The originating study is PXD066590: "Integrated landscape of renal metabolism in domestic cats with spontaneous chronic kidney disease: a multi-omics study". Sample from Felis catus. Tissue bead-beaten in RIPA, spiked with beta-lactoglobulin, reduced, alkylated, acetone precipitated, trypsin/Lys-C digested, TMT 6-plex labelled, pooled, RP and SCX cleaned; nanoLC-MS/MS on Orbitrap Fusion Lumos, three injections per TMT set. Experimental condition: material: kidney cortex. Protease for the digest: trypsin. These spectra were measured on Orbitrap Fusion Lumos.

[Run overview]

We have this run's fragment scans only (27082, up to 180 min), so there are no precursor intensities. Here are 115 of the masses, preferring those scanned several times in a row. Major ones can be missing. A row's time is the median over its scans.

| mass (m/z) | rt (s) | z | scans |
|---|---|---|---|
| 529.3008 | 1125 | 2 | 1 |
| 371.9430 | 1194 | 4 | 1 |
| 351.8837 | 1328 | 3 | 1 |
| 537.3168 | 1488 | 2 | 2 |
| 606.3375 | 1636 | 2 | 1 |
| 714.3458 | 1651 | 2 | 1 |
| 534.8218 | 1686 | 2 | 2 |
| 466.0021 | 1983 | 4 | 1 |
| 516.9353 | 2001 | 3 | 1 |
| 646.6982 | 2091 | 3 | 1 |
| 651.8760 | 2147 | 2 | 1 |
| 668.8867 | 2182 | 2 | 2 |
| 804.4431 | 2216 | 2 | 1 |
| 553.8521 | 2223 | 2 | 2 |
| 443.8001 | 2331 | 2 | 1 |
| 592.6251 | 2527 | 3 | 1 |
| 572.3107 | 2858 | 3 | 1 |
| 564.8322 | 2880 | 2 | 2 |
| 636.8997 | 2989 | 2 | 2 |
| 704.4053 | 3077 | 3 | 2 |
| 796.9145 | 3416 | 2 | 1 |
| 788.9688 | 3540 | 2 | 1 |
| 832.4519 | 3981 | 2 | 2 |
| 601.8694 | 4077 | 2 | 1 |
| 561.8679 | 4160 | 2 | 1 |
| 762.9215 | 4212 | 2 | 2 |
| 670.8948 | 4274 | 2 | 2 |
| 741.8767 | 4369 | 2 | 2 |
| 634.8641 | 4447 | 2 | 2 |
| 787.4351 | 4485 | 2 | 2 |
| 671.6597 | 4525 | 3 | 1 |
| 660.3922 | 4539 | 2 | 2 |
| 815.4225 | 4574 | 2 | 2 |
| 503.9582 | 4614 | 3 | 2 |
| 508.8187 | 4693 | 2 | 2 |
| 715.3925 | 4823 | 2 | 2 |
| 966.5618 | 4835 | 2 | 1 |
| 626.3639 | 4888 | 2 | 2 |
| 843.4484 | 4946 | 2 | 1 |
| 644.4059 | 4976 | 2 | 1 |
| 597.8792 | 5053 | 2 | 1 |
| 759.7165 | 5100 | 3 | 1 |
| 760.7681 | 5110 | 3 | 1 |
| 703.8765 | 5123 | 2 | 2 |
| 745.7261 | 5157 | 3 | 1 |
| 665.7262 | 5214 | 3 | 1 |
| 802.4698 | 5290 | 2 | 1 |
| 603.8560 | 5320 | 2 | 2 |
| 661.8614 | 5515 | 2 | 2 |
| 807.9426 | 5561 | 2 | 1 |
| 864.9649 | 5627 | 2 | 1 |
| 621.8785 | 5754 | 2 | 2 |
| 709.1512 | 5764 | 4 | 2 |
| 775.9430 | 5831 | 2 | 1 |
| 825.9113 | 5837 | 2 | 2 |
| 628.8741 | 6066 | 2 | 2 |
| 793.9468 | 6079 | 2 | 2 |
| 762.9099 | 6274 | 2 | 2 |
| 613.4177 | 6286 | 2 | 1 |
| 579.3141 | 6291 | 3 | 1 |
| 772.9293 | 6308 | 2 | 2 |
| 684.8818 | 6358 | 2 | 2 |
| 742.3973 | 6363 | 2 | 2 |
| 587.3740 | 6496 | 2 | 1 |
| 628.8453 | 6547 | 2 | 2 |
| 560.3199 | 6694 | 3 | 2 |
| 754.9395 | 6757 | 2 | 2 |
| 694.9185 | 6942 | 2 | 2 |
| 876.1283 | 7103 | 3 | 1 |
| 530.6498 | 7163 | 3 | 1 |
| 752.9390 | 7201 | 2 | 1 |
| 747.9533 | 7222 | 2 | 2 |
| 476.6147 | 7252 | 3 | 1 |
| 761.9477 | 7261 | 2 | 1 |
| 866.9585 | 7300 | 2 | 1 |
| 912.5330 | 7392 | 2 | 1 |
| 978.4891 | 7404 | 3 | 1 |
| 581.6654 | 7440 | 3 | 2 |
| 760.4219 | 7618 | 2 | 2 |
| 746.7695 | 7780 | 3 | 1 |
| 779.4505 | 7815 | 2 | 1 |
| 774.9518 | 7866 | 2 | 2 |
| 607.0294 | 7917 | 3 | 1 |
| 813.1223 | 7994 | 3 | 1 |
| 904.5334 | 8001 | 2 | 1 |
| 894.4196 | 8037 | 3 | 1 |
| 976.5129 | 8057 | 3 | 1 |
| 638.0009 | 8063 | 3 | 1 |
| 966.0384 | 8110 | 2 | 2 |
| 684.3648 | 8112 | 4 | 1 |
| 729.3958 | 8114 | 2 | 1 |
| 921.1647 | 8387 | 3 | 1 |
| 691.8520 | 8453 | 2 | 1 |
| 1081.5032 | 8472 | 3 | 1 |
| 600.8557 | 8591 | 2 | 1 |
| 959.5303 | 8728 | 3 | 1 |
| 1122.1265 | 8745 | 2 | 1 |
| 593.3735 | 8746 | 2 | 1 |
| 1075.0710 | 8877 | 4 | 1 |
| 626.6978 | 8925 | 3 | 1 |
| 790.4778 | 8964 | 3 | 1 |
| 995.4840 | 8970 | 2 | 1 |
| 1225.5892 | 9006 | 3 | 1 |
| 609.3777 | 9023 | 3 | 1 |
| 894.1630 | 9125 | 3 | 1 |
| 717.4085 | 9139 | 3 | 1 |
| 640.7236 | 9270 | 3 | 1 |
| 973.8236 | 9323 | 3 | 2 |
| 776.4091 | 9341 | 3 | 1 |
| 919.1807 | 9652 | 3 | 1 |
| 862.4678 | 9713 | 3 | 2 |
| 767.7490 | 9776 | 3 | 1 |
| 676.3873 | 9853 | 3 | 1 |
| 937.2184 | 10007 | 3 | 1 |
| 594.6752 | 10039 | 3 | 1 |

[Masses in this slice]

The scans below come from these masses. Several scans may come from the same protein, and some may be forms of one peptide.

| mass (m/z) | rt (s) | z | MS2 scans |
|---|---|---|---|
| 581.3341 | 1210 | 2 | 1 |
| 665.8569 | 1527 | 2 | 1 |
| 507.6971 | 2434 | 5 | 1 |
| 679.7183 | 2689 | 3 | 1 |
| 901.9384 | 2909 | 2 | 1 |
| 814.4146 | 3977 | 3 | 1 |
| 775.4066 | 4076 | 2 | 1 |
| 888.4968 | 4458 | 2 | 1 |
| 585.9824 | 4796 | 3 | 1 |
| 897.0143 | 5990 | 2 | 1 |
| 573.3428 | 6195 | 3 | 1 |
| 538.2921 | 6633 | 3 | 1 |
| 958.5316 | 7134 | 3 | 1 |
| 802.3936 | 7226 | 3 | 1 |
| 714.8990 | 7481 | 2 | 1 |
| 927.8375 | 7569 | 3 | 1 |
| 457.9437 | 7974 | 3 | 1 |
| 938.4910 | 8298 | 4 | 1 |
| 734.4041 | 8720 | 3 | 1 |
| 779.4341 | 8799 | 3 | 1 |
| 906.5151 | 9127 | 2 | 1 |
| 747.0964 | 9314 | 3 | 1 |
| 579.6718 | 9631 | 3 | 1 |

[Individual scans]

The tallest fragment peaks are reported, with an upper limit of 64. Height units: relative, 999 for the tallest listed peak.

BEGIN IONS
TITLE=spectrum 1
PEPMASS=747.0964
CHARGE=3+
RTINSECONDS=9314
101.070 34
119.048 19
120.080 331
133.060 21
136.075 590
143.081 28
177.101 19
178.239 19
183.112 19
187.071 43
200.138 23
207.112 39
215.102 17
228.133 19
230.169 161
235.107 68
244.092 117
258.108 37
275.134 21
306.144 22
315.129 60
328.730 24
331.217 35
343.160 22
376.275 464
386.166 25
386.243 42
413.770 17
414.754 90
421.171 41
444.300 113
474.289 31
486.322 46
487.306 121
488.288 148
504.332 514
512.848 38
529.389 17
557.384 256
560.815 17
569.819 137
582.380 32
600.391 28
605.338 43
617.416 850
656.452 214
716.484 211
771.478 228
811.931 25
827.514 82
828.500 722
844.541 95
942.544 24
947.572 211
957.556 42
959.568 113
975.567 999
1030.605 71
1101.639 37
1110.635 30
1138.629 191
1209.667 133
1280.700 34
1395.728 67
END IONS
Peak annotations:
- y1, 376.275
- y2, 504.332
- y3, 617.416
- y4, 716.484
- y7, 1101.639
- b5, 1138.629
- b5^2, 569.819
- b9^2, 811.931
- y2-H2O, 486.322
- y3-NH3, 600.391
- y5-H2O, 827.514
- y5-NH3, 828.500
- y5-NH3^2, 414.754
- b5-H2O^2, 560.815
- a5, 1110.635
- int(EQ), 258.108
- int(QQE), 386.166
- imm(Q), 101.070
- imm(Y), 136.075
- whole tag, 230.169
Shortlist:
- (tmt)-YEQMK(tmt)QQEVLQK(tmt) (prob. 70%)

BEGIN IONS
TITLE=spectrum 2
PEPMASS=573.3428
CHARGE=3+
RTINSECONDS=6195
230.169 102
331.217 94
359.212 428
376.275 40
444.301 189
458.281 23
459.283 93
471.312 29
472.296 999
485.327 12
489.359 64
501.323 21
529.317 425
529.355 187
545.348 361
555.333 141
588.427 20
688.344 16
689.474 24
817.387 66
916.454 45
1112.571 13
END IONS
Peak annotations:
- y1, 376.275
- y2, 489.359
- y3, 588.427
- y4, 689.474
- b4, 688.344
- b5, 817.387
- b6, 916.454
- b8-H2O, 1112.571
- whole tag, 230.169
Shortlist:
- (tmt)-QQSDEVLTVIK(tmt) (prob. 90%)

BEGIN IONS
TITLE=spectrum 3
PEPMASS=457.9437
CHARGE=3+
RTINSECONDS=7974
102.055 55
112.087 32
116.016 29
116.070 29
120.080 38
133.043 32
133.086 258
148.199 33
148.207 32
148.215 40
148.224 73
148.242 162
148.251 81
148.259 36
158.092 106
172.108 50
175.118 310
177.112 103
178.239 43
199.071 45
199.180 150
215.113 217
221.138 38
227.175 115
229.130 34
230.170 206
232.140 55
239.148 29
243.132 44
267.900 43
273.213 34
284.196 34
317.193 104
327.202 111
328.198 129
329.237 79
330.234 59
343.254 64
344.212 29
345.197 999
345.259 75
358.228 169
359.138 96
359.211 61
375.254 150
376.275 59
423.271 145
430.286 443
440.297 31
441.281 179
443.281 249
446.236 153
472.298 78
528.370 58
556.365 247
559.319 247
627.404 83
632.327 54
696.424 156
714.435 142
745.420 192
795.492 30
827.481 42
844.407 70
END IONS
Peak annotations:
- y1, 175.118
- y3, 317.193
- y4, 446.236
- y5, 559.319
- y7, 745.420
- b1, 329.237
- b2, 443.281
- b3, 556.365
- b4, 627.404
- b5, 714.435
- y1-NH3, 158.092
- y2-NH3, 229.130
- b5-H2O, 696.424
- b6-H2O, 795.492
- a3, 528.370
- imm(E), 102.055
- imm(R-NH3), 112.087
- whole tag, 230.170
Shortlist:
- (tmt)-VNLASVLEAAR (prob. 99%)

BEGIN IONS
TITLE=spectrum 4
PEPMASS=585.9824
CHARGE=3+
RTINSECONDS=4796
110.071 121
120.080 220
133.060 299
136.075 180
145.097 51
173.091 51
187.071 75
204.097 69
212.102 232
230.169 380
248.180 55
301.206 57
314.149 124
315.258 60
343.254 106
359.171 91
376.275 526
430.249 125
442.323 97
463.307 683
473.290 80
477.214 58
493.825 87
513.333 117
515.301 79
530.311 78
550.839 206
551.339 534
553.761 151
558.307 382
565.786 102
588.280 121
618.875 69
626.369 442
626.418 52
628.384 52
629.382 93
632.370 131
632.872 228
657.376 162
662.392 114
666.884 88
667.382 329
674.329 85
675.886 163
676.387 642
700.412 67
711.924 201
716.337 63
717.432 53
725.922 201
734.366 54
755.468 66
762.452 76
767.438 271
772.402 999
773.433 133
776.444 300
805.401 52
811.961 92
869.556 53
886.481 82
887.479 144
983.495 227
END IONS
Peak annotations:
- y1, 376.275
- y2, 463.307
- y3, 626.369
- y4, 773.433
- y5, 887.479
- b1, 301.206
- b2, 430.249
- b3, 558.307
- b4, 657.376
- b5, 772.402
- b7, 983.495
- a3, 530.311
- a4, 629.382
- int(PNF), 359.171
- imm(F), 120.080
- imm(Y), 136.075
- whole tag, 230.169
Shortlist:
- (tmt)-AEQVDPNFYSK(tmt) (prob. 99%)

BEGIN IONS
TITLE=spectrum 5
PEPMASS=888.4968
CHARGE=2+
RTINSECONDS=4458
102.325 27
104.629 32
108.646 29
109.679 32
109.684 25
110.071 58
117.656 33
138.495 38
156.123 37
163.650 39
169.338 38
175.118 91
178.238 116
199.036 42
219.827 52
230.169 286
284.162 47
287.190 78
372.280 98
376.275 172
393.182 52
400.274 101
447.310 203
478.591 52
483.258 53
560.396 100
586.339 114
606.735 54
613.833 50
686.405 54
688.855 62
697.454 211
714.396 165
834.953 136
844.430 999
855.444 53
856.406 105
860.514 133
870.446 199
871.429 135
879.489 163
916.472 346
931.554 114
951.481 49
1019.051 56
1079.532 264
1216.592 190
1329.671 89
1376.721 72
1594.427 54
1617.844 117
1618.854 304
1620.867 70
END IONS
Peak annotations:
- y1, 376.275
- y2, 447.310
- y3, 560.396
- y4, 697.454
- y5, 860.514
- y6, 931.554
- y10, 1376.721
- y10^2, 688.855
- b1, 287.190
- b2, 400.274
- b4, 586.339
- b5, 714.396
- b7, 916.472
- b8, 1079.532
- b9, 1216.592
- b10, 1329.671
- a2, 372.280
- a5, 686.405
- prec-H2O^2, 879.489
- imm(H), 110.071
- whole tag, 230.169
Shortlist:
- (tmt)-GIGEQMAYHLAK(tmt) (prob. 99%)

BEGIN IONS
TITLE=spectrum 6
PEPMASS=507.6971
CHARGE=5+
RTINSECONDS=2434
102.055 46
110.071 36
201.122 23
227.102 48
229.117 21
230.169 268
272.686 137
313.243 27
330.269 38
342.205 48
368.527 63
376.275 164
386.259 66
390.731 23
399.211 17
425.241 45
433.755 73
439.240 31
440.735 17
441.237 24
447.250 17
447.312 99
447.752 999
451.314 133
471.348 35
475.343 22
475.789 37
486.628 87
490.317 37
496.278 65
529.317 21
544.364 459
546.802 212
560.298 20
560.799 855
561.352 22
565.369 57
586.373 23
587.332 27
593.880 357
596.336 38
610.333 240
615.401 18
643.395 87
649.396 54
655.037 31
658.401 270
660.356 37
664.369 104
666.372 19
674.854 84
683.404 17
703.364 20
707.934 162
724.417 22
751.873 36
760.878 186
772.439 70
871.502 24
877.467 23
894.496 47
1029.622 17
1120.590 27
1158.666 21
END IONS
Peak annotations:
- y1, 376.275
- y2, 447.312
- y3, 544.364
- y3^2, 272.686
- y4^2, 451.314
- y6^2, 565.369
- y7^2, 593.880
- y8^2, 658.401
- y9^2, 707.934
- b4, 683.404
- b4^2, 342.205
- b5^2, 390.731
- b6, 894.496
- b6^2, 447.752
- b7^2, 496.278
- b8, 1120.590
- b8^2, 560.799
- b9^2, 610.333
- b10^2, 674.854
- b11^2, 703.364
- b12^2, 760.878
- b14^3, 664.369
- y8-H2O^2, 649.396
- b4-NH3, 666.372
- b6-NH3, 877.467
- b6-NH3^2, 439.240
- b12-H2O^2, 751.873
- int(EV-CO), 201.122
- int(PE), 227.102
- int(EV), 229.117
- int(LK(tmt)), 471.348
- int(DLK(tmt)), 586.373
- int(GDLK(tmt)), 643.395
- imm(E), 102.055
- whole tag, 230.169
Shortlist:
- (tmt)-ARPEPNPEVEGDLK(tmt)PAK(tmt) (prob. 99%)

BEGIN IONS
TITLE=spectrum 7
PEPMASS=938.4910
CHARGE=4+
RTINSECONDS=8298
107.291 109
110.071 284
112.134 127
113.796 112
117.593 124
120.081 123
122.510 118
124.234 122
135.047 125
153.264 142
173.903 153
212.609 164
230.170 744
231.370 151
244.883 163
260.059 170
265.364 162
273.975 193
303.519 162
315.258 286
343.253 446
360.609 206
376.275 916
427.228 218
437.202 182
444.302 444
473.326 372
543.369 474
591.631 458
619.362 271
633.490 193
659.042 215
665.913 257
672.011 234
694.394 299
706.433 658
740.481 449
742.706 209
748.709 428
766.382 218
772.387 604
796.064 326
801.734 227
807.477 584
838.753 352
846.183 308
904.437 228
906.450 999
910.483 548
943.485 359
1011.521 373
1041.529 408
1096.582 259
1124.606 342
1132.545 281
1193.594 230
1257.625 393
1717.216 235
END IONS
Peak annotations:
- y1, 376.275
- y3, 619.362
- y5^2, 427.228
- y6, 910.483
- y7, 1011.521
- y8, 1124.606
- b11^3, 591.631
- b12^2, 943.485
- b13^3, 672.011
- b15^3, 748.709
- b16^3, 772.387
- b17^2, 1193.594
- b17^3, 796.064
- b18^2, 1257.625
- b18^3, 838.753
- imm(H), 110.071
- imm(F), 120.081
- whole tag, 230.170
Shortlist:
- (tmt)-DYPAHTEEDK(tmt)QIQTEAAQLLTGFSDQK(tmt) (prob. 99%)

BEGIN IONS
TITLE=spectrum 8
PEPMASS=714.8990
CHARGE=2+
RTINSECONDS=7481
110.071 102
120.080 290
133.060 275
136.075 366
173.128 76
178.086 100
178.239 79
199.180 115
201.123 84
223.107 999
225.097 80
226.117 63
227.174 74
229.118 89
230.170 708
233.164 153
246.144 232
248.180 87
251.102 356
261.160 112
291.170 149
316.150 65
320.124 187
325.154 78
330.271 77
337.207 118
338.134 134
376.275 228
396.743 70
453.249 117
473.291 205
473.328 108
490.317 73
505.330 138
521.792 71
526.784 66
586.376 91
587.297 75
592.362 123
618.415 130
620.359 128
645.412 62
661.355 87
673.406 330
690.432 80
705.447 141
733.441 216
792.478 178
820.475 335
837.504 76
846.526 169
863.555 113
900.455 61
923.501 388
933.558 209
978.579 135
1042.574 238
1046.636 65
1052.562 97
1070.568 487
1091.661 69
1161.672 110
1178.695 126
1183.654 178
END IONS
Peak annotations:
- y1, 133.060
- y2, 246.144
- y5, 863.555
- y6, 978.579
- y7, 1091.661
- y8, 1178.695
- b2, 251.102
- b3, 338.134
- b6, 923.501
- b7, 1070.568
- b8, 1183.654
- y2-NH3, 229.118
- y5-NH3, 846.526
- y8-NH3, 1161.672
- b3-H2O, 320.124
- b6-H2O^2, 453.249
- b7-H2O, 1052.562
- b7-H2O^2, 526.784
- a2, 223.107
- a7, 1042.574
- int(SL-CO), 173.128
- int(II-CO), 199.180
- int(SL), 201.123
- int(II), 227.174
- int(FI-CO), 233.164
- int(FI), 261.160
- int(SLD), 316.150
- int(DK(tmt)), 473.291
- int(K(tmt)F), 505.330
- int(LDK(tmt)), 586.376
- int(K(tmt)FI), 618.415
- int(DK(tmt)F), 620.359
- int(SLDK(tmt)), 673.406
- int(LDK(tmt)F), 733.441
- imm(F), 120.080
- imm(Y), 136.075
- whole tag, 230.170
Shortlist:
- SYSLDK(tmt)FIIN (prob. 99%)

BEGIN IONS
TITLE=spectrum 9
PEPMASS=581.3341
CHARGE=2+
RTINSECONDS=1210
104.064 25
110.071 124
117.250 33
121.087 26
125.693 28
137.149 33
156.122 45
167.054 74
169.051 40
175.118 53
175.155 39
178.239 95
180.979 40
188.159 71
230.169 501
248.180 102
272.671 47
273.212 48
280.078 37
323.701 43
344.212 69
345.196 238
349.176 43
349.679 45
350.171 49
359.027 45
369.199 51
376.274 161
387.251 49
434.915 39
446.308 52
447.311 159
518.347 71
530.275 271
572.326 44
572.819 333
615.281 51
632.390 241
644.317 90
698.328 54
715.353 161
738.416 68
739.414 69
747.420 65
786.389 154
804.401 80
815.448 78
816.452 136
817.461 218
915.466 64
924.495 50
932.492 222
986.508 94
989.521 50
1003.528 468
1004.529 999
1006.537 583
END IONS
Peak annotations:
- y1, 376.274
- y2, 447.311
- y3, 518.347
- y4, 632.390
- y5, 747.420
- b1, 344.212
- b3, 530.275
- b4, 644.317
- b5, 715.353
- b6, 786.389
- b5-NH3, 698.328
- a2, 387.251
- prec-H2O^2, 572.326
- prec-NH3^2, 572.819
- whole tag, 230.169
Shortlist:
- (tmt)-NADNAAK(tmt) (prob. 99%)

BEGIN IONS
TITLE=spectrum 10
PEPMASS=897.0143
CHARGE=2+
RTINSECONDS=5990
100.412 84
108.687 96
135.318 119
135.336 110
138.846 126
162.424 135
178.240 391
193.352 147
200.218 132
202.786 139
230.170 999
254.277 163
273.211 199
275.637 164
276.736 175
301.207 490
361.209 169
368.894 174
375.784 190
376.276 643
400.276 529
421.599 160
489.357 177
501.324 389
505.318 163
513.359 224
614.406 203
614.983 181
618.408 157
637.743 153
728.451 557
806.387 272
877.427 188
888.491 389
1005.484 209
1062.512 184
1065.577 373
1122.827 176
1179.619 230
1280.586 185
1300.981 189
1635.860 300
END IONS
Peak annotations:
- y1, 376.276
- y2, 489.357
- y7, 1065.577
- y8, 1179.619
- b1, 301.207
- b2, 400.276
- b3, 501.324
- b4, 614.406
- b5, 728.451
- a1, 273.211
- prec-NH3^2, 888.491
- whole tag, 230.170
Shortlist:
- (tmt)-AVTLNPDNSYIK(tmt) (prob. 99%)

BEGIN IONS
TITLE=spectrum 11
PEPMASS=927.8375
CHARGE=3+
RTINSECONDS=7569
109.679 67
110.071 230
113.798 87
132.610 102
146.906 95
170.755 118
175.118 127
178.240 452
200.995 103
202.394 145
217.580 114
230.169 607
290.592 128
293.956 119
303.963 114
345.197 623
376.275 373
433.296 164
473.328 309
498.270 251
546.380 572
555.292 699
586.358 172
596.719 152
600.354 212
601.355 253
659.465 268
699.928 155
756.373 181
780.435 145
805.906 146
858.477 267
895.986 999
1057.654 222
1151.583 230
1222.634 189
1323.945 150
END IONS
Peak annotations:
- y1, 376.275
- y3, 546.380
- y4, 659.465
- y8, 1057.654
- y9^2, 586.358
- b1, 345.197
- b6, 858.477
- b7^2, 498.270
- b8^2, 555.292
- b11^2, 756.373
- b12^2, 805.906
- imm(H), 110.071
- whole tag, 230.169
Shortlist:
- (tmt)-N(deam)GLLTEHNIC(cam)EVNGQNVIGLK(tmt) (prob. 98%)

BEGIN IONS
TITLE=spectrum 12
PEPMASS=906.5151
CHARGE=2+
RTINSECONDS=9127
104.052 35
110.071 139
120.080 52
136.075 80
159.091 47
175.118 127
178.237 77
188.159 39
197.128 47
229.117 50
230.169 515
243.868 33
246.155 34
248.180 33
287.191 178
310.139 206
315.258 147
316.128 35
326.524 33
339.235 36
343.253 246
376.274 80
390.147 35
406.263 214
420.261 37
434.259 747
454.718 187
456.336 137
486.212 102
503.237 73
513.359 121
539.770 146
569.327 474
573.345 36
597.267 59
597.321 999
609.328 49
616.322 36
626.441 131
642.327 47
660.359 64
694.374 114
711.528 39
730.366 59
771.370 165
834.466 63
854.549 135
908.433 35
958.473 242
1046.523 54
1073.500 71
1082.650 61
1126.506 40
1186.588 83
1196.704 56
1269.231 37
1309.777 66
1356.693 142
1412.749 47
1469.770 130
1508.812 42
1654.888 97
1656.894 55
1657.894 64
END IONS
Peak annotations:
- y1, 175.118
- y2, 246.155
- y4, 503.237
- y5, 616.322
- y6, 730.366
- y8, 958.473
- y9, 1073.500
- y10, 1186.588
- y12, 1356.693
- y13, 1469.770
- b1, 343.253
- b2, 456.336
- b3, 513.359
- b4, 626.441
- b6, 854.549
- b9, 1196.704
- b10, 1309.777
- y4-NH3, 486.212
- a1, 315.258
- whole tag, 230.169
Shortlist:
- (tmt)-LLGILDVENIPC(cam)AR (prob. 99%)

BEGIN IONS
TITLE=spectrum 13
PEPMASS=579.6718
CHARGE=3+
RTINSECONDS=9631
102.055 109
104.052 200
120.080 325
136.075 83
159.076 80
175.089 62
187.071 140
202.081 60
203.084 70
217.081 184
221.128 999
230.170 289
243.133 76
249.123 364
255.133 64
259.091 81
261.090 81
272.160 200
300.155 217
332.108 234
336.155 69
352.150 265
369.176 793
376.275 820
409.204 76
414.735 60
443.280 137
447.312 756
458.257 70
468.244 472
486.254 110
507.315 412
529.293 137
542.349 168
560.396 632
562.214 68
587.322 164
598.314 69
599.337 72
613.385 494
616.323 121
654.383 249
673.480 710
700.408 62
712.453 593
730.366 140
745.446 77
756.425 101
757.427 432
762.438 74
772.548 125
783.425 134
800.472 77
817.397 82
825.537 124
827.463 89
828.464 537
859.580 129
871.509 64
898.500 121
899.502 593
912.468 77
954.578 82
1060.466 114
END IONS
Peak annotations:
- y1, 376.275
- y2, 507.315
- y3, 654.383
- y4, 783.425
- y5, 912.468
- b2, 443.280
- b3, 542.349
- b4, 613.385
- b5, 712.453
- b6, 825.537
- b7, 954.578
- imm(E), 102.055
- imm(M), 104.052
- imm(F), 120.080
- whole tag, 230.170
Shortlist:
- (tmt)-NVVAVLEEFMK(tmt) (prob. 99%)

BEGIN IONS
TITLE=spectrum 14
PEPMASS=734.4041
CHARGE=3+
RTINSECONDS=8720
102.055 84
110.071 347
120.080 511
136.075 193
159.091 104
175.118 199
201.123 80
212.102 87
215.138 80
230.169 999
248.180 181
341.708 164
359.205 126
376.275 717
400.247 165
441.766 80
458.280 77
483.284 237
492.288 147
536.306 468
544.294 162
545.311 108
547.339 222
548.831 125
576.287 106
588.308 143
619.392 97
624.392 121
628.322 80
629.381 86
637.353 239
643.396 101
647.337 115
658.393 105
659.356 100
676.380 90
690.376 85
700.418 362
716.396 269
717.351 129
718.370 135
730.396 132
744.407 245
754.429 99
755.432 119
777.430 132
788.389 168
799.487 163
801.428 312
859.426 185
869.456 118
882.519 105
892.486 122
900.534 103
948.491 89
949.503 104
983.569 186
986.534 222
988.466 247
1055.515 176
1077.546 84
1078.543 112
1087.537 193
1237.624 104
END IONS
Peak annotations:
- y1, 175.118
- y3, 359.205
- y5, 588.308
- y6, 717.351
- y7, 788.389
- y8, 859.426
- y9, 988.466
- y10, 1087.537
- b4, 629.381
- b5, 700.418
- b6, 799.487
- b7, 900.534
- b7-H2O, 882.519
- b8-H2O, 983.569
- imm(E), 102.055
- whole tag, 230.169
Shortlist:
- (tmt)-QVATAVTTLVEAAETQPSR (prob. 98%)

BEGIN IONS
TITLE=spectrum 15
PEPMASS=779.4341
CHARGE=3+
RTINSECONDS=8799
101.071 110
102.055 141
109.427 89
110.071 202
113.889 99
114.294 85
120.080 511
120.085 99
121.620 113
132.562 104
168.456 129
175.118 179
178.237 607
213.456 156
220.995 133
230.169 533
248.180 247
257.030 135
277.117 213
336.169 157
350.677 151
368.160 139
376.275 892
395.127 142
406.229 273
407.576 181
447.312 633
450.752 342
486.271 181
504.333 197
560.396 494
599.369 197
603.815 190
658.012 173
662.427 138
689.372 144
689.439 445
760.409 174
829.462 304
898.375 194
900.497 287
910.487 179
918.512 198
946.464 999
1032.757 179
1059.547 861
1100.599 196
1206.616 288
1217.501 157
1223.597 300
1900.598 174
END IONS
Peak annotations:
- y1, 376.275
- y2, 504.333
- y6, 910.487
- b3, 599.369
- b5, 829.462
- b6, 900.497
- y4-NH3, 689.372
- imm(Q), 101.071
- imm(E), 102.055
- imm(F), 120.080
- whole tag, 230.169
Shortlist:
- (tmt)-QIQTEAAQLLTGFSDQK(tmt) (prob. 90%)

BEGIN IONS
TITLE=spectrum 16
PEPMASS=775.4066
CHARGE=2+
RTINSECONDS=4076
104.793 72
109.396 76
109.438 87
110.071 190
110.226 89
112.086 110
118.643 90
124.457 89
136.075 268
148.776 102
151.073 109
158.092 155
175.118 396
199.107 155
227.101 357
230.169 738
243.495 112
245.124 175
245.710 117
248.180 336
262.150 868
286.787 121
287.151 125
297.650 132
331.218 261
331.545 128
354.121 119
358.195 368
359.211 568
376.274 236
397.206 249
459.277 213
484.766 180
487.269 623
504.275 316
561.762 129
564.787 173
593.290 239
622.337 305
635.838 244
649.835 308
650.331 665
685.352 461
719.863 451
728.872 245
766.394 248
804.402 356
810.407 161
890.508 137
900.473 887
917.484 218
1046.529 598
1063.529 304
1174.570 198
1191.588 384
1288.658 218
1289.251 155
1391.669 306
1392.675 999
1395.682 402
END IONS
Peak annotations:
- y1, 175.118
- y2, 262.150
- y4, 504.275
- y8, 900.473
- y9, 1063.529
- y10, 1191.588
- b1, 359.211
- b2, 487.269
- b3, 650.331
- b5, 804.402
- b6, 917.484
- b7, 1046.529
- b9, 1288.658
- y1-NH3, 158.092
- y2-NH3, 245.124
- y10-NH3, 1174.570
- a1, 331.218
- a2, 459.277
- a3, 622.337
- prec-H2O^2, 766.394
- int(PGIE), 397.206
- imm(R-NH3), 112.086
- imm(Y), 136.075
- whole tag, 230.169
Shortlist:
- (tmt)-EQYPGIEIESR (prob. 99%)

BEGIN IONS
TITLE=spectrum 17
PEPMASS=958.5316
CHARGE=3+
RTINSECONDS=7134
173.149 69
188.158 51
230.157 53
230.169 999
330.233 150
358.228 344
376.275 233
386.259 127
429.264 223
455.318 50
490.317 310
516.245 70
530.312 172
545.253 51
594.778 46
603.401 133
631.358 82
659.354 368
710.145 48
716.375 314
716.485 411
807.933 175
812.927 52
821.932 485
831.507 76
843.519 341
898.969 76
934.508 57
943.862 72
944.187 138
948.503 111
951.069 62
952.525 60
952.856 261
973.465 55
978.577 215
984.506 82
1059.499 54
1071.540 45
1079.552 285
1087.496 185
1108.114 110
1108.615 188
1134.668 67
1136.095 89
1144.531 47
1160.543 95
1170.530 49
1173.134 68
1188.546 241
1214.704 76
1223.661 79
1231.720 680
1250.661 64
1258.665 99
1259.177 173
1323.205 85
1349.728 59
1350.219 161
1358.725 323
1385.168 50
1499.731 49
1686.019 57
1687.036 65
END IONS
Peak annotations:
- y1, 376.275
- y2, 490.317
- y3, 603.401
- y4, 716.485
- y5, 831.507
- y6, 978.577
- y8, 1134.668
- y9, 1231.720
- y11, 1686.019
- y11^2, 843.519
- y13^2, 951.069
- y16^2, 1108.114
- b1, 358.228
- b2, 429.264
- b3, 530.312
- b4, 659.354
- b5, 716.375
- b7, 973.465
- b8, 1087.496
- b9, 1188.546
- b11^2, 821.932
- b13^2, 898.969
- b14^2, 948.503
- b16^2, 1079.552
- b17^2, 1136.095
- y9-NH3, 1214.704
- b9-H2O, 1170.530
- b11-H2O^2, 812.927
- a1, 330.233
- a4, 631.358
- a8, 1059.499
- prec-H2O^3, 952.525
- prec-NH3^3, 952.856
- int(PK(tmt)), 455.318
- int(PGVFD), 516.245
- whole tag, 230.169
- y16^2 isotope, 1108.615
- y11 isotope, 1687.036
Shortlist:
- (tmt)-QATEGPC(cam)NTPK(tmt)PGVFDLINK(tmt) (prob. 99%)

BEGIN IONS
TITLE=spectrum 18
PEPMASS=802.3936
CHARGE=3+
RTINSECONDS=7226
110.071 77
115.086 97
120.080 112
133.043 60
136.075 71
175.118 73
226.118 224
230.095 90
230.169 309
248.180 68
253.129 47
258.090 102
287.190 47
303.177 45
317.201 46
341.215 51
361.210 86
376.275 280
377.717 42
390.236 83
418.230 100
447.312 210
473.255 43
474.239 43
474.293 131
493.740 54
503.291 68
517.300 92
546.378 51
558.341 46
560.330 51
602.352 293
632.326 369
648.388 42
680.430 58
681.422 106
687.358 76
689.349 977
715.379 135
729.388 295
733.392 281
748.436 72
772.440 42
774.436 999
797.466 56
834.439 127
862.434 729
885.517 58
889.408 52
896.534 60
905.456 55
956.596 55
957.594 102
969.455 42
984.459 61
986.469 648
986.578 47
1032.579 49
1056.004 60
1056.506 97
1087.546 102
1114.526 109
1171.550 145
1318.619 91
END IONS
Peak annotations:
- y1, 175.118
- y2, 303.177
- y4, 503.291
- y6, 729.388
- y7, 889.408
- y8, 986.469
- y8^2, 493.740
- y10, 1114.526
- y11, 1171.550
- y12, 1318.619
- b1, 361.210
- b2, 474.293
- b3, 602.352
- b4, 733.392
- b5, 862.434
- b7, 1087.546
- b4-H2O, 715.379
- a5, 834.439
- int(PQ), 226.118
- int(PC(cam)-CO), 230.095
- int(PC(cam)), 258.090
- imm(F), 120.080
- imm(C(cam)), 133.043
- whole tag, 230.169
Shortlist:
- (tmt)-MIQMEPQFGGAPC(cam)PETVQR (prob. 99%)

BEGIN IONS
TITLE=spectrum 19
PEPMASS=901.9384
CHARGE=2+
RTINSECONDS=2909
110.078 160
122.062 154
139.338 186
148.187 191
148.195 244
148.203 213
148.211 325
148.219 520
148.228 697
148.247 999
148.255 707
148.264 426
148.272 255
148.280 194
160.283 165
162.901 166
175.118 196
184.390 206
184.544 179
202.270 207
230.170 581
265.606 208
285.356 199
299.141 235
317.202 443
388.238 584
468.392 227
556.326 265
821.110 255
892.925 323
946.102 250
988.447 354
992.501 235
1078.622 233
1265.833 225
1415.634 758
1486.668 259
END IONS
Peak annotations:
- y1, 175.118
- y13, 1486.668
- b1, 317.202
- b2, 388.238
- b11, 1415.634
- prec-H2O^2, 892.925
- whole tag, 230.170
Shortlist:
- (tmt)-SASHTEGTHDYGRR (prob. 35%)

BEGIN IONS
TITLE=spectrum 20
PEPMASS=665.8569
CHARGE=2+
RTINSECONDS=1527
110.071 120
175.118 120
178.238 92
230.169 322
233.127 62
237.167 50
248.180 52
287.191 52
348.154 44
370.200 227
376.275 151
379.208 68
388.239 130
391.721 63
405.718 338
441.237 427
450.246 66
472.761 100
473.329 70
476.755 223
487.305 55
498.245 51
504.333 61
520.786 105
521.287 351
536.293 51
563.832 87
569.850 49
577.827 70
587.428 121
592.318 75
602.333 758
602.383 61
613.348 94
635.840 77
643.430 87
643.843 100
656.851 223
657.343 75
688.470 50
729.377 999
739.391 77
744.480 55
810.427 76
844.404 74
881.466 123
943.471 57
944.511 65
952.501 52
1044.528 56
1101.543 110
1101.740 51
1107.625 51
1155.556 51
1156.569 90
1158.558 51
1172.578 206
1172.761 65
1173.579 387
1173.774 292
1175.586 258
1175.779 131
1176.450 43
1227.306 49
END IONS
Peak annotations:
- y1, 175.118
- y3, 379.208
- y4, 450.246
- y5, 521.287
- y6, 592.318
- y7, 729.377
- y8, 844.404
- y9, 943.471
- y10, 1044.528
- b1, 287.191
- b2, 388.239
- b3, 487.305
- b4, 602.333
- b5, 739.391
- b5^2, 370.200
- b6, 810.427
- b6^2, 405.718
- b7, 881.466
- b7^2, 441.237
- b8, 952.501
- b8^2, 476.755
- prec-H2O^2, 656.851
- prec-NH3^2, 657.343
- imm(H), 110.071
- whole tag, 230.169
Shortlist:
- (tmt)-GTVDHAAAFGR (prob. 99%)

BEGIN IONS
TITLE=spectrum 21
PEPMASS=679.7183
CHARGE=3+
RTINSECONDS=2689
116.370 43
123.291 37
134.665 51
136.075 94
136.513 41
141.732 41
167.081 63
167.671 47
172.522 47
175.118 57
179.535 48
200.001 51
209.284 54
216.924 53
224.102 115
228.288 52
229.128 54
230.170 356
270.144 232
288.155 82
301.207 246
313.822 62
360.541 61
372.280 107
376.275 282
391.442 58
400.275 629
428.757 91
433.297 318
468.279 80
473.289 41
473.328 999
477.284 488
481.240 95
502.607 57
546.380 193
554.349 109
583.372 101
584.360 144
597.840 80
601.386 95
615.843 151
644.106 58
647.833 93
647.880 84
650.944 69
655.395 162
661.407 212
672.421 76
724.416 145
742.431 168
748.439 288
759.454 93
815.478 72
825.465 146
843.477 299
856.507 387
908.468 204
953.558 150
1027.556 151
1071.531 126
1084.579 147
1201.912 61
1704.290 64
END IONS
Peak annotations:
- y1, 376.275
- y2, 473.328
- y3, 601.386
- y4, 672.421
- y5, 759.454
- y6, 856.507
- y6^2, 428.757
- y7, 953.558
- y7^2, 477.284
- y10^2, 597.840
- b1, 301.207
- b2, 400.275
- b4, 554.349
- b5, 655.395
- b6, 742.431
- b7, 843.477
- b9, 1027.556
- b10, 1084.579
- y3-H2O, 583.372
- y3-NH3, 584.360
- y7-H2O^2, 468.279
- b6-H2O, 724.416
- b7-H2O, 825.465
- a2, 372.280
- a7, 815.478
- int(PPSAQ), 481.240
- whole tag, 230.170
Shortlist:
- (tmt)-AVPGTSTPSGPPSAQPK(tmt) (prob. 99%)

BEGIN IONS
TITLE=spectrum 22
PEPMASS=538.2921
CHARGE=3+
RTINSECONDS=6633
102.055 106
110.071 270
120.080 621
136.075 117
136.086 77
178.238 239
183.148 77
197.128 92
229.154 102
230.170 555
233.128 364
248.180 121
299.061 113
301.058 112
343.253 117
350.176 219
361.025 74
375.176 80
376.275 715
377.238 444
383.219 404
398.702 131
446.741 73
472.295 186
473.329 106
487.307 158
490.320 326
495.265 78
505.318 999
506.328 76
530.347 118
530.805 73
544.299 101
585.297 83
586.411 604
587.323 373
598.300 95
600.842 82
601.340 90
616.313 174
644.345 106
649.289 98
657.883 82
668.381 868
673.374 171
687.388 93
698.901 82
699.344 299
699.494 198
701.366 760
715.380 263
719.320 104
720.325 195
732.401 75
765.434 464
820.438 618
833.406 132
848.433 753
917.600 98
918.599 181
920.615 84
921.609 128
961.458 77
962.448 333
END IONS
Peak annotations:
- y1, 376.275
- y2, 505.318
- y3, 668.381
- y4, 765.434
- y4^2, 383.219
- b1, 343.253
- b2, 472.295
- b3, 587.323
- b4, 644.345
- b5, 701.366
- b6, 848.433
- y2-H2O, 487.307
- a5, 673.374
- a6, 820.438
- imm(E), 102.055
- imm(F), 120.080
- imm(Y), 136.075
- whole tag, 230.170
Shortlist:
- (tmt)-LEN(deam)GGFPYEK(tmt) (prob. 99%)

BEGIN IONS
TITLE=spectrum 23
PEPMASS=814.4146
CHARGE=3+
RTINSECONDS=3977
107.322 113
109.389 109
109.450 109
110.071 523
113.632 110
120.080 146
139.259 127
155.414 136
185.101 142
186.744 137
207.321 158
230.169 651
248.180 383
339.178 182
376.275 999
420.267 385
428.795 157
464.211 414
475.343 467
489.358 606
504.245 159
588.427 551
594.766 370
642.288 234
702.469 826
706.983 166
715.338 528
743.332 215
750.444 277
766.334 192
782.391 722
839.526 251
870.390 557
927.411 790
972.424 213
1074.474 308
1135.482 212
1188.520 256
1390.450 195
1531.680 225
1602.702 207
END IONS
Peak annotations:
- y1, 376.275
- y2, 475.343
- y3, 588.427
- y4, 702.469
- y5, 839.526
- y5^2, 420.267
- b3, 642.288
- b5, 870.390
- b6, 927.411
- b6^2, 464.211
- b7, 1074.474
- b8, 1188.520
- b8^2, 594.766
- b11, 1531.680
- b11^2, 766.334
- b12, 1602.702
- imm(H), 110.071
- imm(F), 120.080
- whole tag, 230.169
Shortlist:
- (tmt)-HC(cam)DEVGFNVDEAHNIVK(tmt) (prob. 99%)

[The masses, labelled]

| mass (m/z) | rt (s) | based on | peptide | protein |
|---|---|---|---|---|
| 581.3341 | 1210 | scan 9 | (tmt)-NADNAAK(tmt) | RTRAF |
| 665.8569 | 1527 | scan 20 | (tmt)-GTVDHAAAFGR | CALB2 |
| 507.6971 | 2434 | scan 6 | (tmt)-ARPEPNPEVEGDLK(tmt)PAK(tmt) | NDUFA8 |
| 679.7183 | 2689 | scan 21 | (tmt)-AVPGTSTPSGPPSAQPK(tmt) | EPPK1 |
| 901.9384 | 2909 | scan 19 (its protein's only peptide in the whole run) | (tmt)-SASHTEGTHDYGRR (only a guess) | KATNIP, if the peptide is right (rests on one peptide) |
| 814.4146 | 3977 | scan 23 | (tmt)-HC(cam)DEVGFNVDEAHNIVK(tmt) | DYNLT3 |
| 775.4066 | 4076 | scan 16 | (tmt)-EQYPGIEIESR | MIEN1 |
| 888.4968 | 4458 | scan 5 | (tmt)-GIGEQMAYHLAK(tmt) | HSD11B1 |
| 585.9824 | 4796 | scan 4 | (tmt)-AEQVDPNFYSK(tmt) | RMDN1 |
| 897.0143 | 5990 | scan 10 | (tmt)-AVTLNPDNSYIK(tmt) | IFIT5 |
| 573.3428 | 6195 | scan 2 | (tmt)-QQSDEVLTVIK(tmt) | SPON1 |
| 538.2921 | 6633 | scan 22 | (tmt)-LEN(deam)GGFPYEK(tmt) | MIEN1 |
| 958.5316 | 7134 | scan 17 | (tmt)-QATEGPC(cam)NTPK(tmt)PGVFDLINK(tmt) | ECI2 |
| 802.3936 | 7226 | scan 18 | (tmt)-MIQMEPQFGGAPC(cam)PETVQR | SPON1 |
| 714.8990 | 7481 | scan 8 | SYSLDK(tmt)FIIN | HSD11B1 |
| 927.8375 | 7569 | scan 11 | (tmt)-N(deam)GLLTEHNIC(cam)EVNGQNVIGLK(tmt) | SDCBP |
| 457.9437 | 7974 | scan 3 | (tmt)-VNLASVLEAAR | PRXL2A |
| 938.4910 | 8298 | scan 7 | (tmt)-DYPAHTEEDK(tmt)QIQTEAAQLLTGFSDQK(tmt) | RMDN1 |
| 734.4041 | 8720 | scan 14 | (tmt)-QVATAVTTLVEAAETQPSR | EPPK1 |
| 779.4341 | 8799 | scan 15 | (tmt)-QIQTEAAQLLTGFSDQK(tmt) | RMDN1 |
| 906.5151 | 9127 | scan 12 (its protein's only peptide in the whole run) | (tmt)-LLGILDVENIPC(cam)AR | COX20 (rests on one peptide) |
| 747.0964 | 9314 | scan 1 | (tmt)-YEQMK(tmt)QQEVLQK(tmt) (uncertain) | - |
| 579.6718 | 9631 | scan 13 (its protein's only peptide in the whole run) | (tmt)-NVVAVLEEFMK(tmt) | C17orf75 (rests on one peptide) |

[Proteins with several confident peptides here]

- Scans 2 and 18: 2 peptides of Spondin-1 (SPON1, A0ABI7XIF1). These scans cover residues 274-284 and 694-712 of its 807 residues.
- Scans 4, 7 and 15: 3 peptides of Regulator of microtubule dynamics protein 1 (RMDN1, A0ABI7YKP8). These scans cover residues 254-264 and 291-317 of its 317 residues.
- Scans 5 and 8: 2 peptides of 11-beta-hydroxysteroid dehydrogenase 1 (HSD11B1, A0ABI7W8E6). These scans cover residues 45-56 and 283-292 of its 292 residues.
- Scans 14 and 21: 2 peptides of Epiplakin 1 (EPPK1, A0ABI7VST6). These scans cover residues 28-44 and 1504-1522 of its 5019 residues.
- Scans 16 and 22: 2 peptides of Migration and invasion enhancer 1 (MIEN1, A0ABI7Z7D0). These scans cover residues 48-58 and 78-87 of its 185 residues.